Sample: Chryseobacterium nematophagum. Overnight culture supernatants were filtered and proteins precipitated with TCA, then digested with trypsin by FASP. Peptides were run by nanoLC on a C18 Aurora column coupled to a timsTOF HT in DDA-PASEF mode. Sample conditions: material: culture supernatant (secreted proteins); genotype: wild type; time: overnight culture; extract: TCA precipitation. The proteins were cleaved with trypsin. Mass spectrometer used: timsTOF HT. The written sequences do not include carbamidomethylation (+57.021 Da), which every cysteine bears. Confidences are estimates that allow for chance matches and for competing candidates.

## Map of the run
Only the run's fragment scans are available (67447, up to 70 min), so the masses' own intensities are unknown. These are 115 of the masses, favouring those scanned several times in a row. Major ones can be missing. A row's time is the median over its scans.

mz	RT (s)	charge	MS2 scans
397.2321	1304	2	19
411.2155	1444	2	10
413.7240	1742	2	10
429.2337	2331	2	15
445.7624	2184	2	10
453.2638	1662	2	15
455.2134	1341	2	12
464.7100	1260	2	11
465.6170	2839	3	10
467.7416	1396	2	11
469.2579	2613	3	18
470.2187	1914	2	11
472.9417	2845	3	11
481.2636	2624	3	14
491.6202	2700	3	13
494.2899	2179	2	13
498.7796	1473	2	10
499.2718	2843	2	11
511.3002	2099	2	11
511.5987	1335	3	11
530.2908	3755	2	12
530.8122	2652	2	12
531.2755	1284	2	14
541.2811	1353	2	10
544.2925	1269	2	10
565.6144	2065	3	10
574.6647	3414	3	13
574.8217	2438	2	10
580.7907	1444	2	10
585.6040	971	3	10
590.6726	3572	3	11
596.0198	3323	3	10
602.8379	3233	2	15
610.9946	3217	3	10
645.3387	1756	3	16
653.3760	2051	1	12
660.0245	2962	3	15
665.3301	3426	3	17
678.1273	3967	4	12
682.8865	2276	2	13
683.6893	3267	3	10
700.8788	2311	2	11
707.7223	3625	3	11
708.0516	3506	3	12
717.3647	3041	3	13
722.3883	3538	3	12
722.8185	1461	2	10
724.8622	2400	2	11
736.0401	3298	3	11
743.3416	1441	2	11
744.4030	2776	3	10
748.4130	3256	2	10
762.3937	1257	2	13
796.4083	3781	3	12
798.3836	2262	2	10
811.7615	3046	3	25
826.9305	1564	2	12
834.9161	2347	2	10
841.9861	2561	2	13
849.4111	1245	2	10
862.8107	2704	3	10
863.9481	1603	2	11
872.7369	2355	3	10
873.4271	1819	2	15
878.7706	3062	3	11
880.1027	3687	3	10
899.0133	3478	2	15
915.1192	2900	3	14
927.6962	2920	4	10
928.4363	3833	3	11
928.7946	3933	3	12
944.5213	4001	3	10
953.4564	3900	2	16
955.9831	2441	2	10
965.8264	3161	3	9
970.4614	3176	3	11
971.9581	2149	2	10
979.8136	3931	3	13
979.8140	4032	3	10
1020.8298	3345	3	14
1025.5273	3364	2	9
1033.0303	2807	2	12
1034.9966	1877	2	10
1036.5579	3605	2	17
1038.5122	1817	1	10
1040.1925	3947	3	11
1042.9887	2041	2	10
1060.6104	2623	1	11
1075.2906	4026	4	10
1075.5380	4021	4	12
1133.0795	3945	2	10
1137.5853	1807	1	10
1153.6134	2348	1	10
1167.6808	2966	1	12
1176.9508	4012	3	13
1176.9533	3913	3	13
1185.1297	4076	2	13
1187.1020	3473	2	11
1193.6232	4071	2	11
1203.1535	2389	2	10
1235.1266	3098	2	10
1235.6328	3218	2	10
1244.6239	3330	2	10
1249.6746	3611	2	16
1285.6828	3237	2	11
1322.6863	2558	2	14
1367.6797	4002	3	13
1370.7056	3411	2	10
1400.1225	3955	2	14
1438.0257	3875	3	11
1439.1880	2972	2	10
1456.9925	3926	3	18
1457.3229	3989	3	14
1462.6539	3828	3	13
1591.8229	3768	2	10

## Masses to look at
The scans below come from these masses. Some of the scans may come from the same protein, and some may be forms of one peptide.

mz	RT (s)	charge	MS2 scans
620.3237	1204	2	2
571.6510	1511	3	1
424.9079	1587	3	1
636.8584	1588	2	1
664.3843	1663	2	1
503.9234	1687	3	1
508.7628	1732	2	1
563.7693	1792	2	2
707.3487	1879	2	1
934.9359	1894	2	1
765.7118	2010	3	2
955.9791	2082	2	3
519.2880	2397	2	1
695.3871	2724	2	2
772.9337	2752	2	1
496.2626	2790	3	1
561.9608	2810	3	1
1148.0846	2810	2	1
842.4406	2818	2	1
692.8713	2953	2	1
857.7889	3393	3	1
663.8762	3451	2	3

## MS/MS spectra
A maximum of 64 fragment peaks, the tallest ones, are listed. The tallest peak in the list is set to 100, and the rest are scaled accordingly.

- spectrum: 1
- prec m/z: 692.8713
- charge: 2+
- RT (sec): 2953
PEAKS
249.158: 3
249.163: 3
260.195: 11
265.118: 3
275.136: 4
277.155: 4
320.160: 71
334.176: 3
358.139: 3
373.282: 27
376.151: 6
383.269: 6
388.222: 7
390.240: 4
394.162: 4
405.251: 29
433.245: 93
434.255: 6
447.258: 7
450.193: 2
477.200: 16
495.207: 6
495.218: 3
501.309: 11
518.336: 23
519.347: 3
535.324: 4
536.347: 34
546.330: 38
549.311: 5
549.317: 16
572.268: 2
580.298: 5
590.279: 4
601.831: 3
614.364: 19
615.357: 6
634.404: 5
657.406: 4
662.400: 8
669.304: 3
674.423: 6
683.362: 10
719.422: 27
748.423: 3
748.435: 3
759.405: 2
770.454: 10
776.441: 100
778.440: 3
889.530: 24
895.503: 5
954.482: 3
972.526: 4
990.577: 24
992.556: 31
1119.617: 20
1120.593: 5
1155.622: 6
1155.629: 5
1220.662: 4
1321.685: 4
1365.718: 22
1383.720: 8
Best hit: QTYPFNVQFLK
Posterior probability: 0.90
Protein: RHS repeat-associated core domain-containing protein (D1632_12645, A0A3M7L6U1)
What each peak is: 260.195 -> y2 | 376.151 -> b3-17 | 390.240 -> y3-17 | 535.324 -> y4 | 748.435 -> y6 | 895.503 -> y7 | 992.556 -> y8 | 1155.622 -> y9
Likely co-fragmented peptide: YTETIGGIGGLFR (2+), giving 265.118 -> b2 | 394.162 -> b3 | 495.207 -> b4 | 549.317 -> y5 | 662.400 -> y6 | 719.422 -> y7 | 776.441 -> y8 | 889.530 -> y9 | 990.577 -> y10 | 1119.617 -> y11 | 1220.662 -> y12

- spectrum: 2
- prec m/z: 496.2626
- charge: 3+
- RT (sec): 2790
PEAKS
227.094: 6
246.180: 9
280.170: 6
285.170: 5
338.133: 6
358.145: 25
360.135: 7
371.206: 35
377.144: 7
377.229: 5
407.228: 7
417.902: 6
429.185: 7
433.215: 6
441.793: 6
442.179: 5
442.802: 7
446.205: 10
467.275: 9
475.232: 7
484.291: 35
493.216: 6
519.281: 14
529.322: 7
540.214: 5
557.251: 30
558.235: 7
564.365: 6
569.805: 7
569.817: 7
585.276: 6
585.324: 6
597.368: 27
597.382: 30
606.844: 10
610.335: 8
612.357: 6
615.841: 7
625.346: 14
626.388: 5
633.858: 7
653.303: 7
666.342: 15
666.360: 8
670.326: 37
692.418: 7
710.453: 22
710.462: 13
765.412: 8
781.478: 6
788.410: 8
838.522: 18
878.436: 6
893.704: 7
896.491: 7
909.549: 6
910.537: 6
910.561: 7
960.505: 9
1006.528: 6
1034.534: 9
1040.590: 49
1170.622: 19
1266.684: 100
Best hit: GYPEMAQLLLSHK
Posterior probability: 0.99
Protein: Ankyrin repeat domain-containing protein (D1632_07940, A0A3M7LDF2)
What each peak is: 358.145 -> int PEM | 371.206 -> y3 | 429.185 -> b4-18 | 484.291 -> y4 | 585.324 -> y10^2 | 597.368 -> y5 | 625.346 -> y11-17^2 | 633.858 -> y11^2 | 670.326 -> int PEMAQL | 710.453 -> y6 | 838.522 -> y7 | 909.549 -> y8 | 1040.590 -> y9 | 1266.684 -> y11

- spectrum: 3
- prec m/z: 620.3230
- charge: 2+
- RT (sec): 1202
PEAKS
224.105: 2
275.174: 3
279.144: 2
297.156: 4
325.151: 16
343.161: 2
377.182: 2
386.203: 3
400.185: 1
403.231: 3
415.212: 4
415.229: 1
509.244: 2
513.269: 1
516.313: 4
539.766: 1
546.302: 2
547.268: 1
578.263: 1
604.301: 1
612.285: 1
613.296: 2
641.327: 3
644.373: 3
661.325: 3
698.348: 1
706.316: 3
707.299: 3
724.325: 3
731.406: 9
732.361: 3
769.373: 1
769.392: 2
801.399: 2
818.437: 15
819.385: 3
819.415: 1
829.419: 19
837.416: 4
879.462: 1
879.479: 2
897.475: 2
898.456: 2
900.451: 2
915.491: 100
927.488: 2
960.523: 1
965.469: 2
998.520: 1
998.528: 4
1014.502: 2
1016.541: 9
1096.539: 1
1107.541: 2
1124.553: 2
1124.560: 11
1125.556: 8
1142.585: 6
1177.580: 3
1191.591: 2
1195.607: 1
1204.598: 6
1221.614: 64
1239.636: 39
Best hit: [Gln->pyro-Glu]-QQQNIEIQQK
Posterior probability: 0.90
Protein: Toxic anion resistance protein (D1632_16015, A0A3M7LAK5)
What each peak is: 275.174 -> y2 | 386.203 -> y3-17 | 403.231 -> y3 | 516.313 -> y4 | 578.263 -> b5-17 | 706.316 -> b6-18 | 707.299 -> b6-17 | 724.325 -> b6 | 837.416 -> b7 | 965.469 -> b8 | 1239.636 -> prec

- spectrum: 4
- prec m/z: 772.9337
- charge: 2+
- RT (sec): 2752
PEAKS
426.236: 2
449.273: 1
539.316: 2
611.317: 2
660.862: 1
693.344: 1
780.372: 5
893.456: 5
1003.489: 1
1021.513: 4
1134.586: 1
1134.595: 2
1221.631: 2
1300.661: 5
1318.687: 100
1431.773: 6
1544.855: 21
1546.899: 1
Best hit: ILPSLLGYAEINNK
Posterior probability: 0.90
Protein: Tagaturonate reductase (D1631_06150, A0A3M7TNB2)
What each peak is: 611.317 -> y11^2 | 1003.489 -> y9-18 | 1021.513 -> y9 | 1134.595 -> y10 | 1221.631 -> y11 | 1300.661 -> y12-18 | 1318.687 -> y12 | 1431.773 -> y13 | 1544.855 -> prec

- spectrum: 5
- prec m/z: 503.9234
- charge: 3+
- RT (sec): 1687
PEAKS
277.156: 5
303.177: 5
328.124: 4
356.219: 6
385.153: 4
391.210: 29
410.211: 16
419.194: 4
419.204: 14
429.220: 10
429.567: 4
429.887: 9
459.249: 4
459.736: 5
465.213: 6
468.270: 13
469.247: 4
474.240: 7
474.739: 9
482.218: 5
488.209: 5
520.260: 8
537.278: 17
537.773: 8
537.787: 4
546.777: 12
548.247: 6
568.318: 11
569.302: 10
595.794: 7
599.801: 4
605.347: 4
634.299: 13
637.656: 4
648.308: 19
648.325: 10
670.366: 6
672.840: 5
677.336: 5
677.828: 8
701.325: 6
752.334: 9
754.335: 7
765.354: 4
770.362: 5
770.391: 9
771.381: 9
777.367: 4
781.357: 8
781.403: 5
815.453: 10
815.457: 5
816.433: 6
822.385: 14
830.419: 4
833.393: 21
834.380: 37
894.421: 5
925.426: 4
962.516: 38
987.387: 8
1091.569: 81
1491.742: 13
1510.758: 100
Best hit: [Gln->pyro-Glu]-QIGHEFGATTGRPR
Posterior probability: 0.90
Protein: Adenylosuccinate synthetase (purA, A0A3M7L9B8)
What each peak is: 391.210 -> a4 | 410.211 -> y11^3 | 419.204 -> b4 | 429.220 -> y12^3 | 468.270 -> y4-17 | 537.278 -> y10-18^2 | 537.773 -> y10-17^2 | 548.247 -> b5 | 670.366 -> y6-17 | 752.334 -> b7 | 815.453 -> y8 | 962.516 -> y9 | 1091.569 -> y10

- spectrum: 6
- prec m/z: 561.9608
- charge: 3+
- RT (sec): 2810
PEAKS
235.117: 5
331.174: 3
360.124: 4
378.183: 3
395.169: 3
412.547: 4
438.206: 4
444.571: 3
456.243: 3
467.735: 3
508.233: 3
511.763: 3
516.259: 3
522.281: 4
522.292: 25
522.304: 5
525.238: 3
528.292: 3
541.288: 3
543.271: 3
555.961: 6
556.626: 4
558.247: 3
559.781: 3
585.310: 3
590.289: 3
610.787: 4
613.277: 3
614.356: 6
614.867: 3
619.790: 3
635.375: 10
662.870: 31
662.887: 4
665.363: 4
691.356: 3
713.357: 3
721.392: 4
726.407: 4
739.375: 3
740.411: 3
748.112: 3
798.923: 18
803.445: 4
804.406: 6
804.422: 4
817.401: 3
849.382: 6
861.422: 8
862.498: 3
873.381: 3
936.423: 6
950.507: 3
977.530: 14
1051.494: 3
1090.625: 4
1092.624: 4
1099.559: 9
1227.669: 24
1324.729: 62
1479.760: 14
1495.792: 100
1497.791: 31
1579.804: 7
Best hit: STGNPHIDNLIFDLK
Posterior probability: 0.99
Protein: Uncharacterized protein (D1632_14100, A0A3M7L7J8)
What each peak is: 235.117 -> int PH | 456.243 -> int IDNL | 516.259 -> b10-18^2 | 522.292 -> y4 | 555.961 -> prec-18^3 | 635.375 -> y5 | 662.870 -> y11^2 | 798.923 -> y14^2 | 862.498 -> y7 | 936.423 -> b9 | 977.530 -> y8 | 1090.625 -> y9 | 1227.669 -> y10 | 1324.729 -> y11 | 1495.792 -> y13 | 1579.804 -> y14-17

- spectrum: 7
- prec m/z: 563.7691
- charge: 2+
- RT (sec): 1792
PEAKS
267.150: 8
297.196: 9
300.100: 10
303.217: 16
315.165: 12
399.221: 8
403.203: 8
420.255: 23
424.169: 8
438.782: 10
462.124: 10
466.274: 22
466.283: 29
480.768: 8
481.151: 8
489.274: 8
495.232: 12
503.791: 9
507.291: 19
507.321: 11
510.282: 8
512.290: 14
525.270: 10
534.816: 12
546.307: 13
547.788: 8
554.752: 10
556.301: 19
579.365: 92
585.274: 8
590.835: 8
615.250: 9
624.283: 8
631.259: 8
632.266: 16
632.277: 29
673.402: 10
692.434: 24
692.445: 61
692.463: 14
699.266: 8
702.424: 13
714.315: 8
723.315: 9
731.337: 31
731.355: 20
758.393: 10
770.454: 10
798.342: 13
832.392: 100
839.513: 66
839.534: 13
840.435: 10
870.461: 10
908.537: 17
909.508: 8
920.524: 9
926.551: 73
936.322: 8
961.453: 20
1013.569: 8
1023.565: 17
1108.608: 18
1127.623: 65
Best hit: FFTVNDNNR
Posterior probability: 0.98
Protein: RHS repeat-associated core domain-containing protein (D1632_12645, A0A3M7L6U1)
What each peak is: 267.150 -> a2 | 403.203 -> y3 | 554.752 -> prec-18^2 | 615.250 -> y5-17 | 632.277 -> y5 | 714.315 -> y6-17 | 731.337 -> y6 | 832.392 -> y7 | 961.453 -> y8-18

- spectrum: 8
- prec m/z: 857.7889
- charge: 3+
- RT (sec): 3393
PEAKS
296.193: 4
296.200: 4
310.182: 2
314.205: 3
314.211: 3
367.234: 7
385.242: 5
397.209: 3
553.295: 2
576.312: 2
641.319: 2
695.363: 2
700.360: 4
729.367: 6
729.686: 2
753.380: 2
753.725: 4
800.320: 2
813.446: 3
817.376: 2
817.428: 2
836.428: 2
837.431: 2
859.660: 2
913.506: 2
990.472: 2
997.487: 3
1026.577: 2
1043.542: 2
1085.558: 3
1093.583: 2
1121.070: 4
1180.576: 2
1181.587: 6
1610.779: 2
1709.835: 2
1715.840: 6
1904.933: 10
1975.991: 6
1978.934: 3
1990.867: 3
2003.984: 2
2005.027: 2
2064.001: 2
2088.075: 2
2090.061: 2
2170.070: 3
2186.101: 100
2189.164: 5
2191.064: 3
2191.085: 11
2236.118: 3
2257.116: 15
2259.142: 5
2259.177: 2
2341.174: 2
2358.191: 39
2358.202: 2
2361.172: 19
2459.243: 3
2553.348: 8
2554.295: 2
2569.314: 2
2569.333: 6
Best hit: not identified
Some peaks fit a peptide that may have been co-isolated: LVTAPLANGTFNTQDLTLFKDYK (3+), giving 314.205 -> b3 | 385.242 -> b4 | 553.295 -> y4 | 813.446 -> y6 | 1904.933 -> y16 | 2186.101 -> y19 | 2358.202 -> y21

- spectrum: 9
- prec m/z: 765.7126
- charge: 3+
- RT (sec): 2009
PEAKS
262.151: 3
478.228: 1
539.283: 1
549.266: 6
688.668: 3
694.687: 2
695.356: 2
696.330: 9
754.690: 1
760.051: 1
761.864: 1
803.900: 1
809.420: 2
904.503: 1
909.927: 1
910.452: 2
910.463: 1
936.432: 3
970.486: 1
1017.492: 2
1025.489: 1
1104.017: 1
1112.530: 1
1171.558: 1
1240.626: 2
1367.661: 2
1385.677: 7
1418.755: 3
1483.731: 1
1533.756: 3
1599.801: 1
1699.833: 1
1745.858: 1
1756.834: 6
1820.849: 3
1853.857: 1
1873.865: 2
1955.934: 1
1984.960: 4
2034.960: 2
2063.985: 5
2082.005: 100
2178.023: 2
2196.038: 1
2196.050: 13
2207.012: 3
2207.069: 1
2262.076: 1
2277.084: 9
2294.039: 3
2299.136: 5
Best hit: VNPLDGSEKDKSDTLFATDSR
Posterior probability: 0.99
Protein: RHS repeat-associated core domain-containing protein (D1632_12645, A0A3M7L6U1)
What each peak is: 262.151 -> y2 | 478.228 -> y4 | 539.283 -> b5 | 549.266 -> y5 | 696.330 -> y6 | 809.420 -> y7 | 910.463 -> y8 | 936.432 -> y17^2 | 1017.492 -> b19^2 | 1025.489 -> y9 | 1112.530 -> y10 | 1240.626 -> y11 | 1367.661 -> b13-18 | 1385.677 -> b13 | 1483.731 -> y13 | 1599.801 -> b15 | 1699.833 -> y15 | 1756.834 -> y16 | 1853.857 -> y17-18 | 1984.960 -> y18 | 2063.985 -> y19-18 | 2082.005 -> y19 | 2178.023 -> y20-18 | 2196.038 -> y20

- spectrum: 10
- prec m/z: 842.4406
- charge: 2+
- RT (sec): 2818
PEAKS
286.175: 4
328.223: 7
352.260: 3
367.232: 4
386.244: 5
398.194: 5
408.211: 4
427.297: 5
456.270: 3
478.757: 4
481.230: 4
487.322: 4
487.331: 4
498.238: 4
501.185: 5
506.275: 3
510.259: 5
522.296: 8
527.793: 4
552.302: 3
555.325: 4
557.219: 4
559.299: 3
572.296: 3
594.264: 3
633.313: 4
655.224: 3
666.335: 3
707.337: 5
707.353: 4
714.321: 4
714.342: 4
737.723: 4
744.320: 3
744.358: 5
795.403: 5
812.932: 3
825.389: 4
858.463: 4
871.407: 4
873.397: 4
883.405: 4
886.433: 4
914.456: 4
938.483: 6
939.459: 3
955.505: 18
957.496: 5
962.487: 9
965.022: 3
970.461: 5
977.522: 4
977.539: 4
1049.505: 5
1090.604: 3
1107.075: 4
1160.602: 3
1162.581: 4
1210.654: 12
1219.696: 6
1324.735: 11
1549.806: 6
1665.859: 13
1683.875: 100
Same neutral mass as scan 6, at another charge and at about the same time. Recurring here: that scan's y4, y8, y9 and y11.
Best hit: STGNPHIDNLIFDLK
Posterior probability: 0.90
Protein: Uncharacterized protein (D1632_14100, A0A3M7L7J8)
What each peak is: 522.296 -> y4 | 594.264 -> b6 | 707.353 -> b7 | 977.522 -> y8 | 1049.505 -> b10 | 1090.604 -> y9 | 1162.581 -> b11 | 1210.654 -> y10-17 | 1324.735 -> y11 | 1683.875 -> prec

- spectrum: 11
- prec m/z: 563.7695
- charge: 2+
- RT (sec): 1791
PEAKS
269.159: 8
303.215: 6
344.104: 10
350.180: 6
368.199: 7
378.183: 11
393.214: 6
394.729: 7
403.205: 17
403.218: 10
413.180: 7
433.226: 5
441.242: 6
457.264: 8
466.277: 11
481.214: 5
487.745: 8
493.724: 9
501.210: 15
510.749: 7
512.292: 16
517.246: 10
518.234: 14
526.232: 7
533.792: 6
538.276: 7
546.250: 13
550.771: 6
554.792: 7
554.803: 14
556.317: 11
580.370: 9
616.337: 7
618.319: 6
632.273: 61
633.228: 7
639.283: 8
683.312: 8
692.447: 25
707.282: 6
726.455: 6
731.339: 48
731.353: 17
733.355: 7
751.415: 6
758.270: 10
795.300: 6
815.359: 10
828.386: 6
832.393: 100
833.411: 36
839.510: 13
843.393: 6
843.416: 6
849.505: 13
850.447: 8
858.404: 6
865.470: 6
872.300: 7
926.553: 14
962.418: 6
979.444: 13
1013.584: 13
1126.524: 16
The same precursor as scan 7 and at about the same time. The peaks in common include that scan's y3, y5, y6 and y7.
Best hit: FFTVNDNNR
Posterior probability: 0.99
Protein: RHS repeat-associated core domain-containing protein (D1632_12645, A0A3M7L6U1)
What each peak is: 368.199 -> a3 | 378.183 -> b3-18 | 403.205 -> y3 | 501.210 -> y4-17 | 518.234 -> y4 | 632.273 -> y5 | 731.339 -> y6 | 815.359 -> y7-17 | 832.393 -> y7 | 962.418 -> y8-17 | 979.444 -> y8 | 1126.524 -> prec

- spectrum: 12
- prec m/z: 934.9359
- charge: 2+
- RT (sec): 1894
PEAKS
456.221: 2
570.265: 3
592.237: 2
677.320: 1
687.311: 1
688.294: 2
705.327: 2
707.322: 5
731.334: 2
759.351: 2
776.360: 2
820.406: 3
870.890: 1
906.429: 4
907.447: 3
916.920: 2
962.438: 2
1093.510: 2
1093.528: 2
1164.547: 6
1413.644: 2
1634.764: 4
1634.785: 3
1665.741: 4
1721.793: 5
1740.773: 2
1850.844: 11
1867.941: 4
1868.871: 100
Best hit: FSQDNLAWSLHNHDGK
Posterior probability: 0.99
Protein: RHS repeat-associated core domain-containing protein (D1632_12645, A0A3M7L6U1)
What each peak is: 456.221 -> y4 | 570.265 -> y5 | 592.237 -> b5 | 687.311 -> b6-18 | 688.294 -> b6-17 | 705.327 -> b6 | 707.322 -> y6 | 776.360 -> b7 | 820.406 -> y7 | 907.447 -> y8 | 962.438 -> b8 | 1093.510 -> y9 | 1164.547 -> y10 | 1413.644 -> b12 | 1634.764 -> y14 | 1665.741 -> b14 | 1721.793 -> y15 | 1868.871 -> prec

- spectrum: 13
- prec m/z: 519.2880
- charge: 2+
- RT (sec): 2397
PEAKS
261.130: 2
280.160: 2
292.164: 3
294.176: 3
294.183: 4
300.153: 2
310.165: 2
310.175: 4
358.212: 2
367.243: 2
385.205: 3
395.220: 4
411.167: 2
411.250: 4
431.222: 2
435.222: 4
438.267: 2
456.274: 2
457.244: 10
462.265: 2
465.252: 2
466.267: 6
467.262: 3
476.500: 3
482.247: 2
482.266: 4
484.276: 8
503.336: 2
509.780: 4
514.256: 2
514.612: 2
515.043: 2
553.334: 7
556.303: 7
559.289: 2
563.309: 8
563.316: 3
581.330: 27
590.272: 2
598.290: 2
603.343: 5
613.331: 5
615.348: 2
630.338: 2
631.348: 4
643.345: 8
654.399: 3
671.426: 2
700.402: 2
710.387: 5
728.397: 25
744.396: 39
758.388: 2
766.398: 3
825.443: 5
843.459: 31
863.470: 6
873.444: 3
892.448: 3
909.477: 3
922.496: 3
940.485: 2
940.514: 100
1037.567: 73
Best hit: none found

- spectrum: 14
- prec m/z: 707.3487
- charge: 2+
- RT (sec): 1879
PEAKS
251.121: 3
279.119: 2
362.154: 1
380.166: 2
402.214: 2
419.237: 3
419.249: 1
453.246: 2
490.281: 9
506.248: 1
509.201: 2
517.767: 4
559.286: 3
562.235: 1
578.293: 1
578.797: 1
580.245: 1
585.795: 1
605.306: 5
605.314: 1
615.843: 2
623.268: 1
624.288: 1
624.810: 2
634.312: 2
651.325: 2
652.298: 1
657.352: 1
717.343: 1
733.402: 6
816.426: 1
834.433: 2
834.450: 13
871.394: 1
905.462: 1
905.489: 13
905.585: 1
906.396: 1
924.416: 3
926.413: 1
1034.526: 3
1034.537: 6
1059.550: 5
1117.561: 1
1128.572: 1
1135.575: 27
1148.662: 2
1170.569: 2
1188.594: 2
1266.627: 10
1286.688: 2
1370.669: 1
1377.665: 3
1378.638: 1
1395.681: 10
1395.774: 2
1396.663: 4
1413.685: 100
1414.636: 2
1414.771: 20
Best hit: no peptide assigned

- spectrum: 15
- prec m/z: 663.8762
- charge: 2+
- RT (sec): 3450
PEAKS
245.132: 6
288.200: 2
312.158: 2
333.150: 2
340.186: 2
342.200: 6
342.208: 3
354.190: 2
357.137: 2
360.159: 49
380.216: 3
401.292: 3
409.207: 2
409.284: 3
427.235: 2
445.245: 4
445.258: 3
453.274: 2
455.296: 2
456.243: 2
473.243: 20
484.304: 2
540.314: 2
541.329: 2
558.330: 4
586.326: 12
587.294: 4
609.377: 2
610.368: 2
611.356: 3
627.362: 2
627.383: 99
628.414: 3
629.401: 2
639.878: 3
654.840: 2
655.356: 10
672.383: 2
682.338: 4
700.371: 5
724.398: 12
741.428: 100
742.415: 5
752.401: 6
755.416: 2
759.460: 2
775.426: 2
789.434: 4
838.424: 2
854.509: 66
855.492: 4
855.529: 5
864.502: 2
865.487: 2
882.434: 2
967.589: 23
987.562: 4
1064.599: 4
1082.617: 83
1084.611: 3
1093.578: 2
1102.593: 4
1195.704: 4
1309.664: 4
Best hit: MIDLLNPEILR
Posterior probability: 0.99
Protein: Adenylosuccinate synthetase (purA, A0A3M7L9B8)
What each peak is: 245.132 -> b2 | 288.200 -> y2 | 340.186 -> int PEI | 342.200 -> int IDL | 360.159 -> b3 | 401.292 -> y3 | 445.245 -> a4 | 453.274 -> int PEIL | 456.243 -> int DLLN | 473.243 -> b4 | 484.304 -> y8^2 | 558.330 -> a5 | 586.326 -> b5 | 609.377 -> y5-18 | 627.383 -> y5 | 655.356 -> prec-17^2 | 700.371 -> b6 | 724.398 -> y6-17 | 741.428 -> y6 | 854.509 -> y7 | 967.589 -> y8 | 1064.599 -> y9-18 | 1082.617 -> y9 | 1195.704 -> y10

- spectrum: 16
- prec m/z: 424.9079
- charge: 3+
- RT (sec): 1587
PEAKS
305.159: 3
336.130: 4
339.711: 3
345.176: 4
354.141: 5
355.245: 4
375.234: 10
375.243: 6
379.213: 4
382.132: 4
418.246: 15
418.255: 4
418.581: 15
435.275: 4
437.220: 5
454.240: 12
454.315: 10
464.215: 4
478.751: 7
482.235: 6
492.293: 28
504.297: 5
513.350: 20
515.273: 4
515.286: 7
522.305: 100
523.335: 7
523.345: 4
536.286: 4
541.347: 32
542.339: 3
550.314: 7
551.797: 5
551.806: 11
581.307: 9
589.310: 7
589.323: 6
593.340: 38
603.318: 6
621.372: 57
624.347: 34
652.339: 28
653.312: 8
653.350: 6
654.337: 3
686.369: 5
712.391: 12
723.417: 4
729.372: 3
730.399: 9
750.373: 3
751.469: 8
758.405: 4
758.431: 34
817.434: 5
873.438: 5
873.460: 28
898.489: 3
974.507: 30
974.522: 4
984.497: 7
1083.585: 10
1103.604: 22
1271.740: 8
Best hit: GLKTDHVFISR
Posterior probability: 0.99
Protein: Adenylosuccinate synthetase (purA, A0A3M7L9B8)
What each peak is: 336.130 -> int TDH-18 | 345.176 -> int KTD | 354.141 -> int TDH | 375.234 -> y3 | 478.751 -> y8-18^2 | 482.235 -> int KTDH | 504.297 -> y4-18 | 515.286 -> b5 | 522.305 -> y4 | 551.806 -> y9^2 | 621.372 -> y5 | 624.347 -> a6 | 652.339 -> b6 | 758.431 -> y6 | 873.460 -> y7 | 898.489 -> b8 | 974.507 -> y8

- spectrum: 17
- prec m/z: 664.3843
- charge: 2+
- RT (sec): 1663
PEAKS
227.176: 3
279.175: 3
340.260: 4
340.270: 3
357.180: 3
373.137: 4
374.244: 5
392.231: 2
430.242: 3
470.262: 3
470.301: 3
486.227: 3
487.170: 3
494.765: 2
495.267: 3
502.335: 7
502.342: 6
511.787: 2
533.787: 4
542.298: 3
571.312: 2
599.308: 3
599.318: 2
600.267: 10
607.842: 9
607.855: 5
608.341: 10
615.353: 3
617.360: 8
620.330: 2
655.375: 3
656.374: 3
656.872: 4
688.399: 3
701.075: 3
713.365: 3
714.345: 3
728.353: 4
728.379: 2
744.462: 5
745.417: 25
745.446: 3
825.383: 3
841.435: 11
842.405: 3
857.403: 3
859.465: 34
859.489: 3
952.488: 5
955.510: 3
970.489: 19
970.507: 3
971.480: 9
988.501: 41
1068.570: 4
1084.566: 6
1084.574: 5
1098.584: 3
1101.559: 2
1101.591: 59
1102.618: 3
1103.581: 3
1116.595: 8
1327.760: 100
Best hit: LLIENGADKNIK
Posterior probability: 0.99
Protein: Ankyrin repeat domain-containing protein (D1632_07940, A0A3M7LDF2)
What each peak is: 227.176 -> b2 | 340.260 -> b3 | 357.180 -> int IEN | 374.244 -> y3 | 430.242 -> y8^2 | 470.262 -> int LIEN | 502.335 -> y4 | 542.298 -> y10-18^2 | 607.842 -> y11^2 | 608.341 -> y11^2 iso1 | 617.360 -> y5 | 655.375 -> prec-18^2 | 688.399 -> y6 | 745.417 -> y7 | 859.465 -> y8 | 970.489 -> y9-18 | 971.480 -> y9-17 | 988.501 -> y9 | 1068.570 -> b10 | 1084.566 -> y10-17 | 1101.591 -> y10 | 1327.760 -> prec

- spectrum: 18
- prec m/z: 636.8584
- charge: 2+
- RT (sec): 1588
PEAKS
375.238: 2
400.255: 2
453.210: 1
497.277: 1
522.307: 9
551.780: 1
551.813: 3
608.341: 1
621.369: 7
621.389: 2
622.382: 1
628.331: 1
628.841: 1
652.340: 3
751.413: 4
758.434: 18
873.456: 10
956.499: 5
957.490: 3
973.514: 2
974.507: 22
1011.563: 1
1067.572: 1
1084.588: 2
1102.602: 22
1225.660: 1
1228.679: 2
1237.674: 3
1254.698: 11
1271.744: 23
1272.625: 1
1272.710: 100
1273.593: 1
The same neutral mass as scan 16, in a different charge state and at about the same time. Recurring here: scan 16's b6, y3, y4, y5, y6, y7, y8 and y9^2.
Best hit: GLKTDHVFISR
Posterior probability: 0.99
Protein: Adenylosuccinate synthetase (purA, A0A3M7L9B8)
What each peak is: 375.238 -> y3 | 400.255 -> b4 | 453.210 -> int TDHV | 497.277 -> b5-18 | 522.307 -> y4 | 551.813 -> y9^2 | 608.341 -> y10^2 | 621.369 -> y5 | 652.340 -> b6 | 751.413 -> b7 | 758.434 -> y6 | 873.456 -> y7 | 956.499 -> y8-18 | 957.490 -> y8-17 | 974.507 -> y8 | 1011.563 -> b9 | 1084.588 -> y9-18 | 1102.602 -> y9 | 1272.710 -> prec

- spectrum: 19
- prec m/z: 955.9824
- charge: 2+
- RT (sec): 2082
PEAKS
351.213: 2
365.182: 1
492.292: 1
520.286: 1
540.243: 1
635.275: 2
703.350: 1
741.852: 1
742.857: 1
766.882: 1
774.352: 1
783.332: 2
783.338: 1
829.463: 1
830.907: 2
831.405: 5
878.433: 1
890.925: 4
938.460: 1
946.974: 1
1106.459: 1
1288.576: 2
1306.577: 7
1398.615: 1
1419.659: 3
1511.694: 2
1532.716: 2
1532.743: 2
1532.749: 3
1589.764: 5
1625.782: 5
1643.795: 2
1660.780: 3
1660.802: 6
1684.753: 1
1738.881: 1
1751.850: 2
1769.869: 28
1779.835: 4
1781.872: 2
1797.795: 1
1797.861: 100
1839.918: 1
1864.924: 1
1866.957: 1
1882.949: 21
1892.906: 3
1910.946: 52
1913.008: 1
Best hit: unknown

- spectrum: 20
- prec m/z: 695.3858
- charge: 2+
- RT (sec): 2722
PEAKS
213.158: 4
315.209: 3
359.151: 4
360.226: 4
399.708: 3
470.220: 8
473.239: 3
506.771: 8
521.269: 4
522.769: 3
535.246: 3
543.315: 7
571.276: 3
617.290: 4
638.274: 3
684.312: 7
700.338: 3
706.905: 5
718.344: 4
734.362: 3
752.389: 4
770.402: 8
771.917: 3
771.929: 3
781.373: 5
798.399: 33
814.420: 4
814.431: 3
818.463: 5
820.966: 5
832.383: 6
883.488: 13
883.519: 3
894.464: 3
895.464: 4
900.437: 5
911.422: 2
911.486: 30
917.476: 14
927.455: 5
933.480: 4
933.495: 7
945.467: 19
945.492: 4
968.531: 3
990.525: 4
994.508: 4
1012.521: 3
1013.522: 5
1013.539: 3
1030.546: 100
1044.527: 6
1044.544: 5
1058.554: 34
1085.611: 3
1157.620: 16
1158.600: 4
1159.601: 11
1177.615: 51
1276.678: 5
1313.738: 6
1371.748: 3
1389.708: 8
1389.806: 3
Best hit: IVFPDEKTNLLT
Posterior probability: 0.99
Protein: Aspartate 1-decarboxylase (panD, A0A3M7THE7)
What each peak is: 213.158 -> b2 | 360.226 -> b3 | 473.239 -> int EKTN | 506.771 -> y9-18^2 | 522.769 -> b9^2 | 543.315 -> y5-18 | 571.276 -> int PDEKT | 818.463 -> y7 | 933.495 -> y8 | 1012.521 -> y9-18 | 1013.522 -> y9-17 | 1030.546 -> y9 | 1044.544 -> b9 | 1157.620 -> b10 | 1159.601 -> y10-18 | 1177.615 -> y10 | 1276.678 -> y11

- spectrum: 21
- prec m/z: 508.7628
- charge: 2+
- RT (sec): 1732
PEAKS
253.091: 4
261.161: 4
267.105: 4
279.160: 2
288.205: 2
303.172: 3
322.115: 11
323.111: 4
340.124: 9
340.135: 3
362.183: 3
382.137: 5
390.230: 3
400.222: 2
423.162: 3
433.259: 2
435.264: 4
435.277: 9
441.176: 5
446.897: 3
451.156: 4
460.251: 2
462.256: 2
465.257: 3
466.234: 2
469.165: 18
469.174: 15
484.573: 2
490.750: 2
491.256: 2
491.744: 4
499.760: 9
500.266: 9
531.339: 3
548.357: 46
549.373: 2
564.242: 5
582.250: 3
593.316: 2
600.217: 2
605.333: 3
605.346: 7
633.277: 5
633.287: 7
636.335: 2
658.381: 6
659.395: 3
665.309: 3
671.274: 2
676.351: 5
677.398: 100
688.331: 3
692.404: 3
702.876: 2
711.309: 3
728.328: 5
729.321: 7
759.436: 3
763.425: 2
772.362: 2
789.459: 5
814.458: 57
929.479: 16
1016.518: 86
Best hit: SDHIFIER
Posterior probability: 0.65
Other candidates: SDHIFEIR (confidence 0.10)
The order of two neighbouring residues is in doubt.
Protein: histidine kinase (D1631_06445, A0A3M7TDD0), if the peptide is right
What each peak is under the best match: 322.115 -> b3-18 | 340.124 -> b3 | 400.222 -> y3-17 | 499.760 -> prec-18^2 | 500.266 -> prec-18^2 iso1 | 659.395 -> y5-18 | 677.398 -> y5 | 814.458 -> y6 | 929.479 -> y7 | 1016.518 -> prec

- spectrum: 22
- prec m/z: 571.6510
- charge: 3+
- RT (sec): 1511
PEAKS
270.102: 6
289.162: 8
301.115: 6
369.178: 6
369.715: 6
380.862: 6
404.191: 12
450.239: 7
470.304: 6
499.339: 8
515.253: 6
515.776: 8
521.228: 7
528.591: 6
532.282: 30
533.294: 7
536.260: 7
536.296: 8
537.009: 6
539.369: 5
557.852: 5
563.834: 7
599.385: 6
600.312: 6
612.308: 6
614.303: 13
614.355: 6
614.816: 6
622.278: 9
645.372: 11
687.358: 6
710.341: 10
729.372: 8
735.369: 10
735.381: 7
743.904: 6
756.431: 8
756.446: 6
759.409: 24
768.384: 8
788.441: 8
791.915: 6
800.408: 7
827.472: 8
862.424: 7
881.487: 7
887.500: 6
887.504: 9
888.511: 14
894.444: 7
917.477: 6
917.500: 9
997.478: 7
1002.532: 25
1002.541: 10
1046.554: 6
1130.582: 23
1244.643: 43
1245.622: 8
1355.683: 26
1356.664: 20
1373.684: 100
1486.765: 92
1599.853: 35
Compared with scan 17, this peptide measures about 385.18 Da heavier. Shifted by that mass: that scan's y3 to 759.409 (y6 here), y4 to 887.504 (y7 here), y5 to 1002.532 (y8 here), y7 to 1130.582 (y10 here), y8 to 1244.643 (y11 here).
Best hit: LLIENGADKNIKDNR
Posterior probability: 0.99
Protein: Ankyrin repeat domain-containing protein (D1632_07940, A0A3M7LDF2)
What each peak is: 289.162 -> y2 | 301.115 -> int ENG | 404.191 -> y3 | 515.253 -> y4-17 | 532.282 -> y4 | 614.303 -> y11-17^2 | 645.372 -> y5 | 735.369 -> y13-17^2 | 759.409 -> y6 | 791.915 -> y14-17^2 | 887.504 -> y7 | 1002.532 -> y8 | 1130.582 -> y10 | 1244.643 -> y11 | 1355.683 -> y12-18 | 1356.664 -> y12-17 | 1373.684 -> y12 | 1486.765 -> y13 | 1599.853 -> y14

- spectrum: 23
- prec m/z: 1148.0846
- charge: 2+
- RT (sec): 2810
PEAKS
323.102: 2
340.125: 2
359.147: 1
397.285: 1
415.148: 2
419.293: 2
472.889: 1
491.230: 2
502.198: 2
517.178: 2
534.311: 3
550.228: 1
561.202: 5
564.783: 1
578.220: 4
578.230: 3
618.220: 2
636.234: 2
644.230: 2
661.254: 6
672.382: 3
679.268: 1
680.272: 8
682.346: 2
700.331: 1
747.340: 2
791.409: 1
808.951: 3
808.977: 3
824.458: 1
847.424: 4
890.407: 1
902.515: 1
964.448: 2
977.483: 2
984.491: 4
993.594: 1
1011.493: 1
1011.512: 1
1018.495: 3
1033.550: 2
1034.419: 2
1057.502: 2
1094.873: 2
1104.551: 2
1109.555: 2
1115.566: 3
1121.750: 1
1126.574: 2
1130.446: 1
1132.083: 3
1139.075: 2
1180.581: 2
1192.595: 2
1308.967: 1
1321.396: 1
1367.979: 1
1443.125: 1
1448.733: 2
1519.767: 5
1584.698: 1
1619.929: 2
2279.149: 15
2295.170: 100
Best hit: NDQGYTPLILAVYNNSDKAAK
Posterior probability: 0.90
Protein: Ankyrin repeat domain-containing protein (D1632_07940, A0A3M7LDF2)
What each peak is: 340.125 -> b3-18 | 550.228 -> a5 | 578.220 -> b5 | 661.254 -> b6-18 | 679.268 -> b6 | 808.951 -> y15^2 | 847.424 -> y8 | 984.491 -> b9-18 | 1033.550 -> y19^2 | 1109.555 -> y10 | 1115.566 -> b10 | 1139.075 -> prec-18^2 | 1180.581 -> y11 | 1448.733 -> b13

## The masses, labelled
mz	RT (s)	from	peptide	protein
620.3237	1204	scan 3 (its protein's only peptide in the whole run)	[Gln->pyro-Glu]-QQQNIEIQQK	Toxic anion resistance protein (A0A3M7LAK5) (rests on one peptide)
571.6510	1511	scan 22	LLIENGADKNIKDNR	Ankyrin repeat domain-containing protein (A0A3M7LDF2)
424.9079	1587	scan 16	GLKTDHVFISR	purA
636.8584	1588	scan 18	GLKTDHVFISR	purA
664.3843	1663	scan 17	LLIENGADKNIK	Ankyrin repeat domain-containing protein (A0A3M7LDF2)
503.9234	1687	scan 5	[Gln->pyro-Glu]-QIGHEFGATTGRPR	purA
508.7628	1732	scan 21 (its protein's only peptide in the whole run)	SDHIFIER (uncertain)	histidine kinase (A0A3M7TDD0), if the peptide is right (rests on one peptide)
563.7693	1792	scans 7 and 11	FFTVNDNNR	RHS repeat-associated core domain-containing protein (A0A3M7L6U1)
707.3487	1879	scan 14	unlabelled	-
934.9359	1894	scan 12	FSQDNLAWSLHNHDGK	RHS repeat-associated core domain-containing protein (A0A3M7L6U1)
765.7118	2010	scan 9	VNPLDGSEKDKSDTLFATDSR	RHS repeat-associated core domain-containing protein (A0A3M7L6U1)
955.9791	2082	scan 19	unlabelled	-
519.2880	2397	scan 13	unlabelled	-
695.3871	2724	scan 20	IVFPDEKTNLLT	panD
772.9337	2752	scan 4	ILPSLLGYAEINNK	Tagaturonate reductase (A0A3M7TNB2)
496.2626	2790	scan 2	GYPEMAQLLLSHK	Ankyrin repeat domain-containing protein (A0A3M7LDF2)
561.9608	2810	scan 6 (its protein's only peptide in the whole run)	STGNPHIDNLIFDLK	Uncharacterized protein (A0A3M7L7J8) (rests on one peptide)
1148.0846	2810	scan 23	NDQGYTPLILAVYNNSDKAAK	Ankyrin repeat domain-containing protein (A0A3M7LDF2)
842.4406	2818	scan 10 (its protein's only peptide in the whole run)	STGNPHIDNLIFDLK	Uncharacterized protein (A0A3M7L7J8) (rests on one peptide)
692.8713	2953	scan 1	QTYPFNVQFLK	RHS repeat-associated core domain-containing protein (A0A3M7L6U1)
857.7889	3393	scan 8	unlabelled	-
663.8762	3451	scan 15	MIDLLNPEILR	purA

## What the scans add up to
- Scans 1, 7, 9, 11 and 12: 4 peptides of RHS repeat-associated core domain-containing protein (D1632_12645, A0A3M7L6U1). These scans cover residues 193-213, 316-331, 367-375 and 388-398 of its 403 residues.
- Scans 2, 17, 22 and 23: 4 peptides of Ankyrin repeat domain-containing protein (D1632_07940, A0A3M7LDF2). These scans cover residues 47-67, 94-106 and 134-148 of its 169 residues.
- Scans 5, 15, 16 and 18: 3 peptides of Adenylosuccinate synthetase (purA, A0A3M7L9B8). These scans cover residues 90-100, 147-157 and 291-304 of its 428 residues.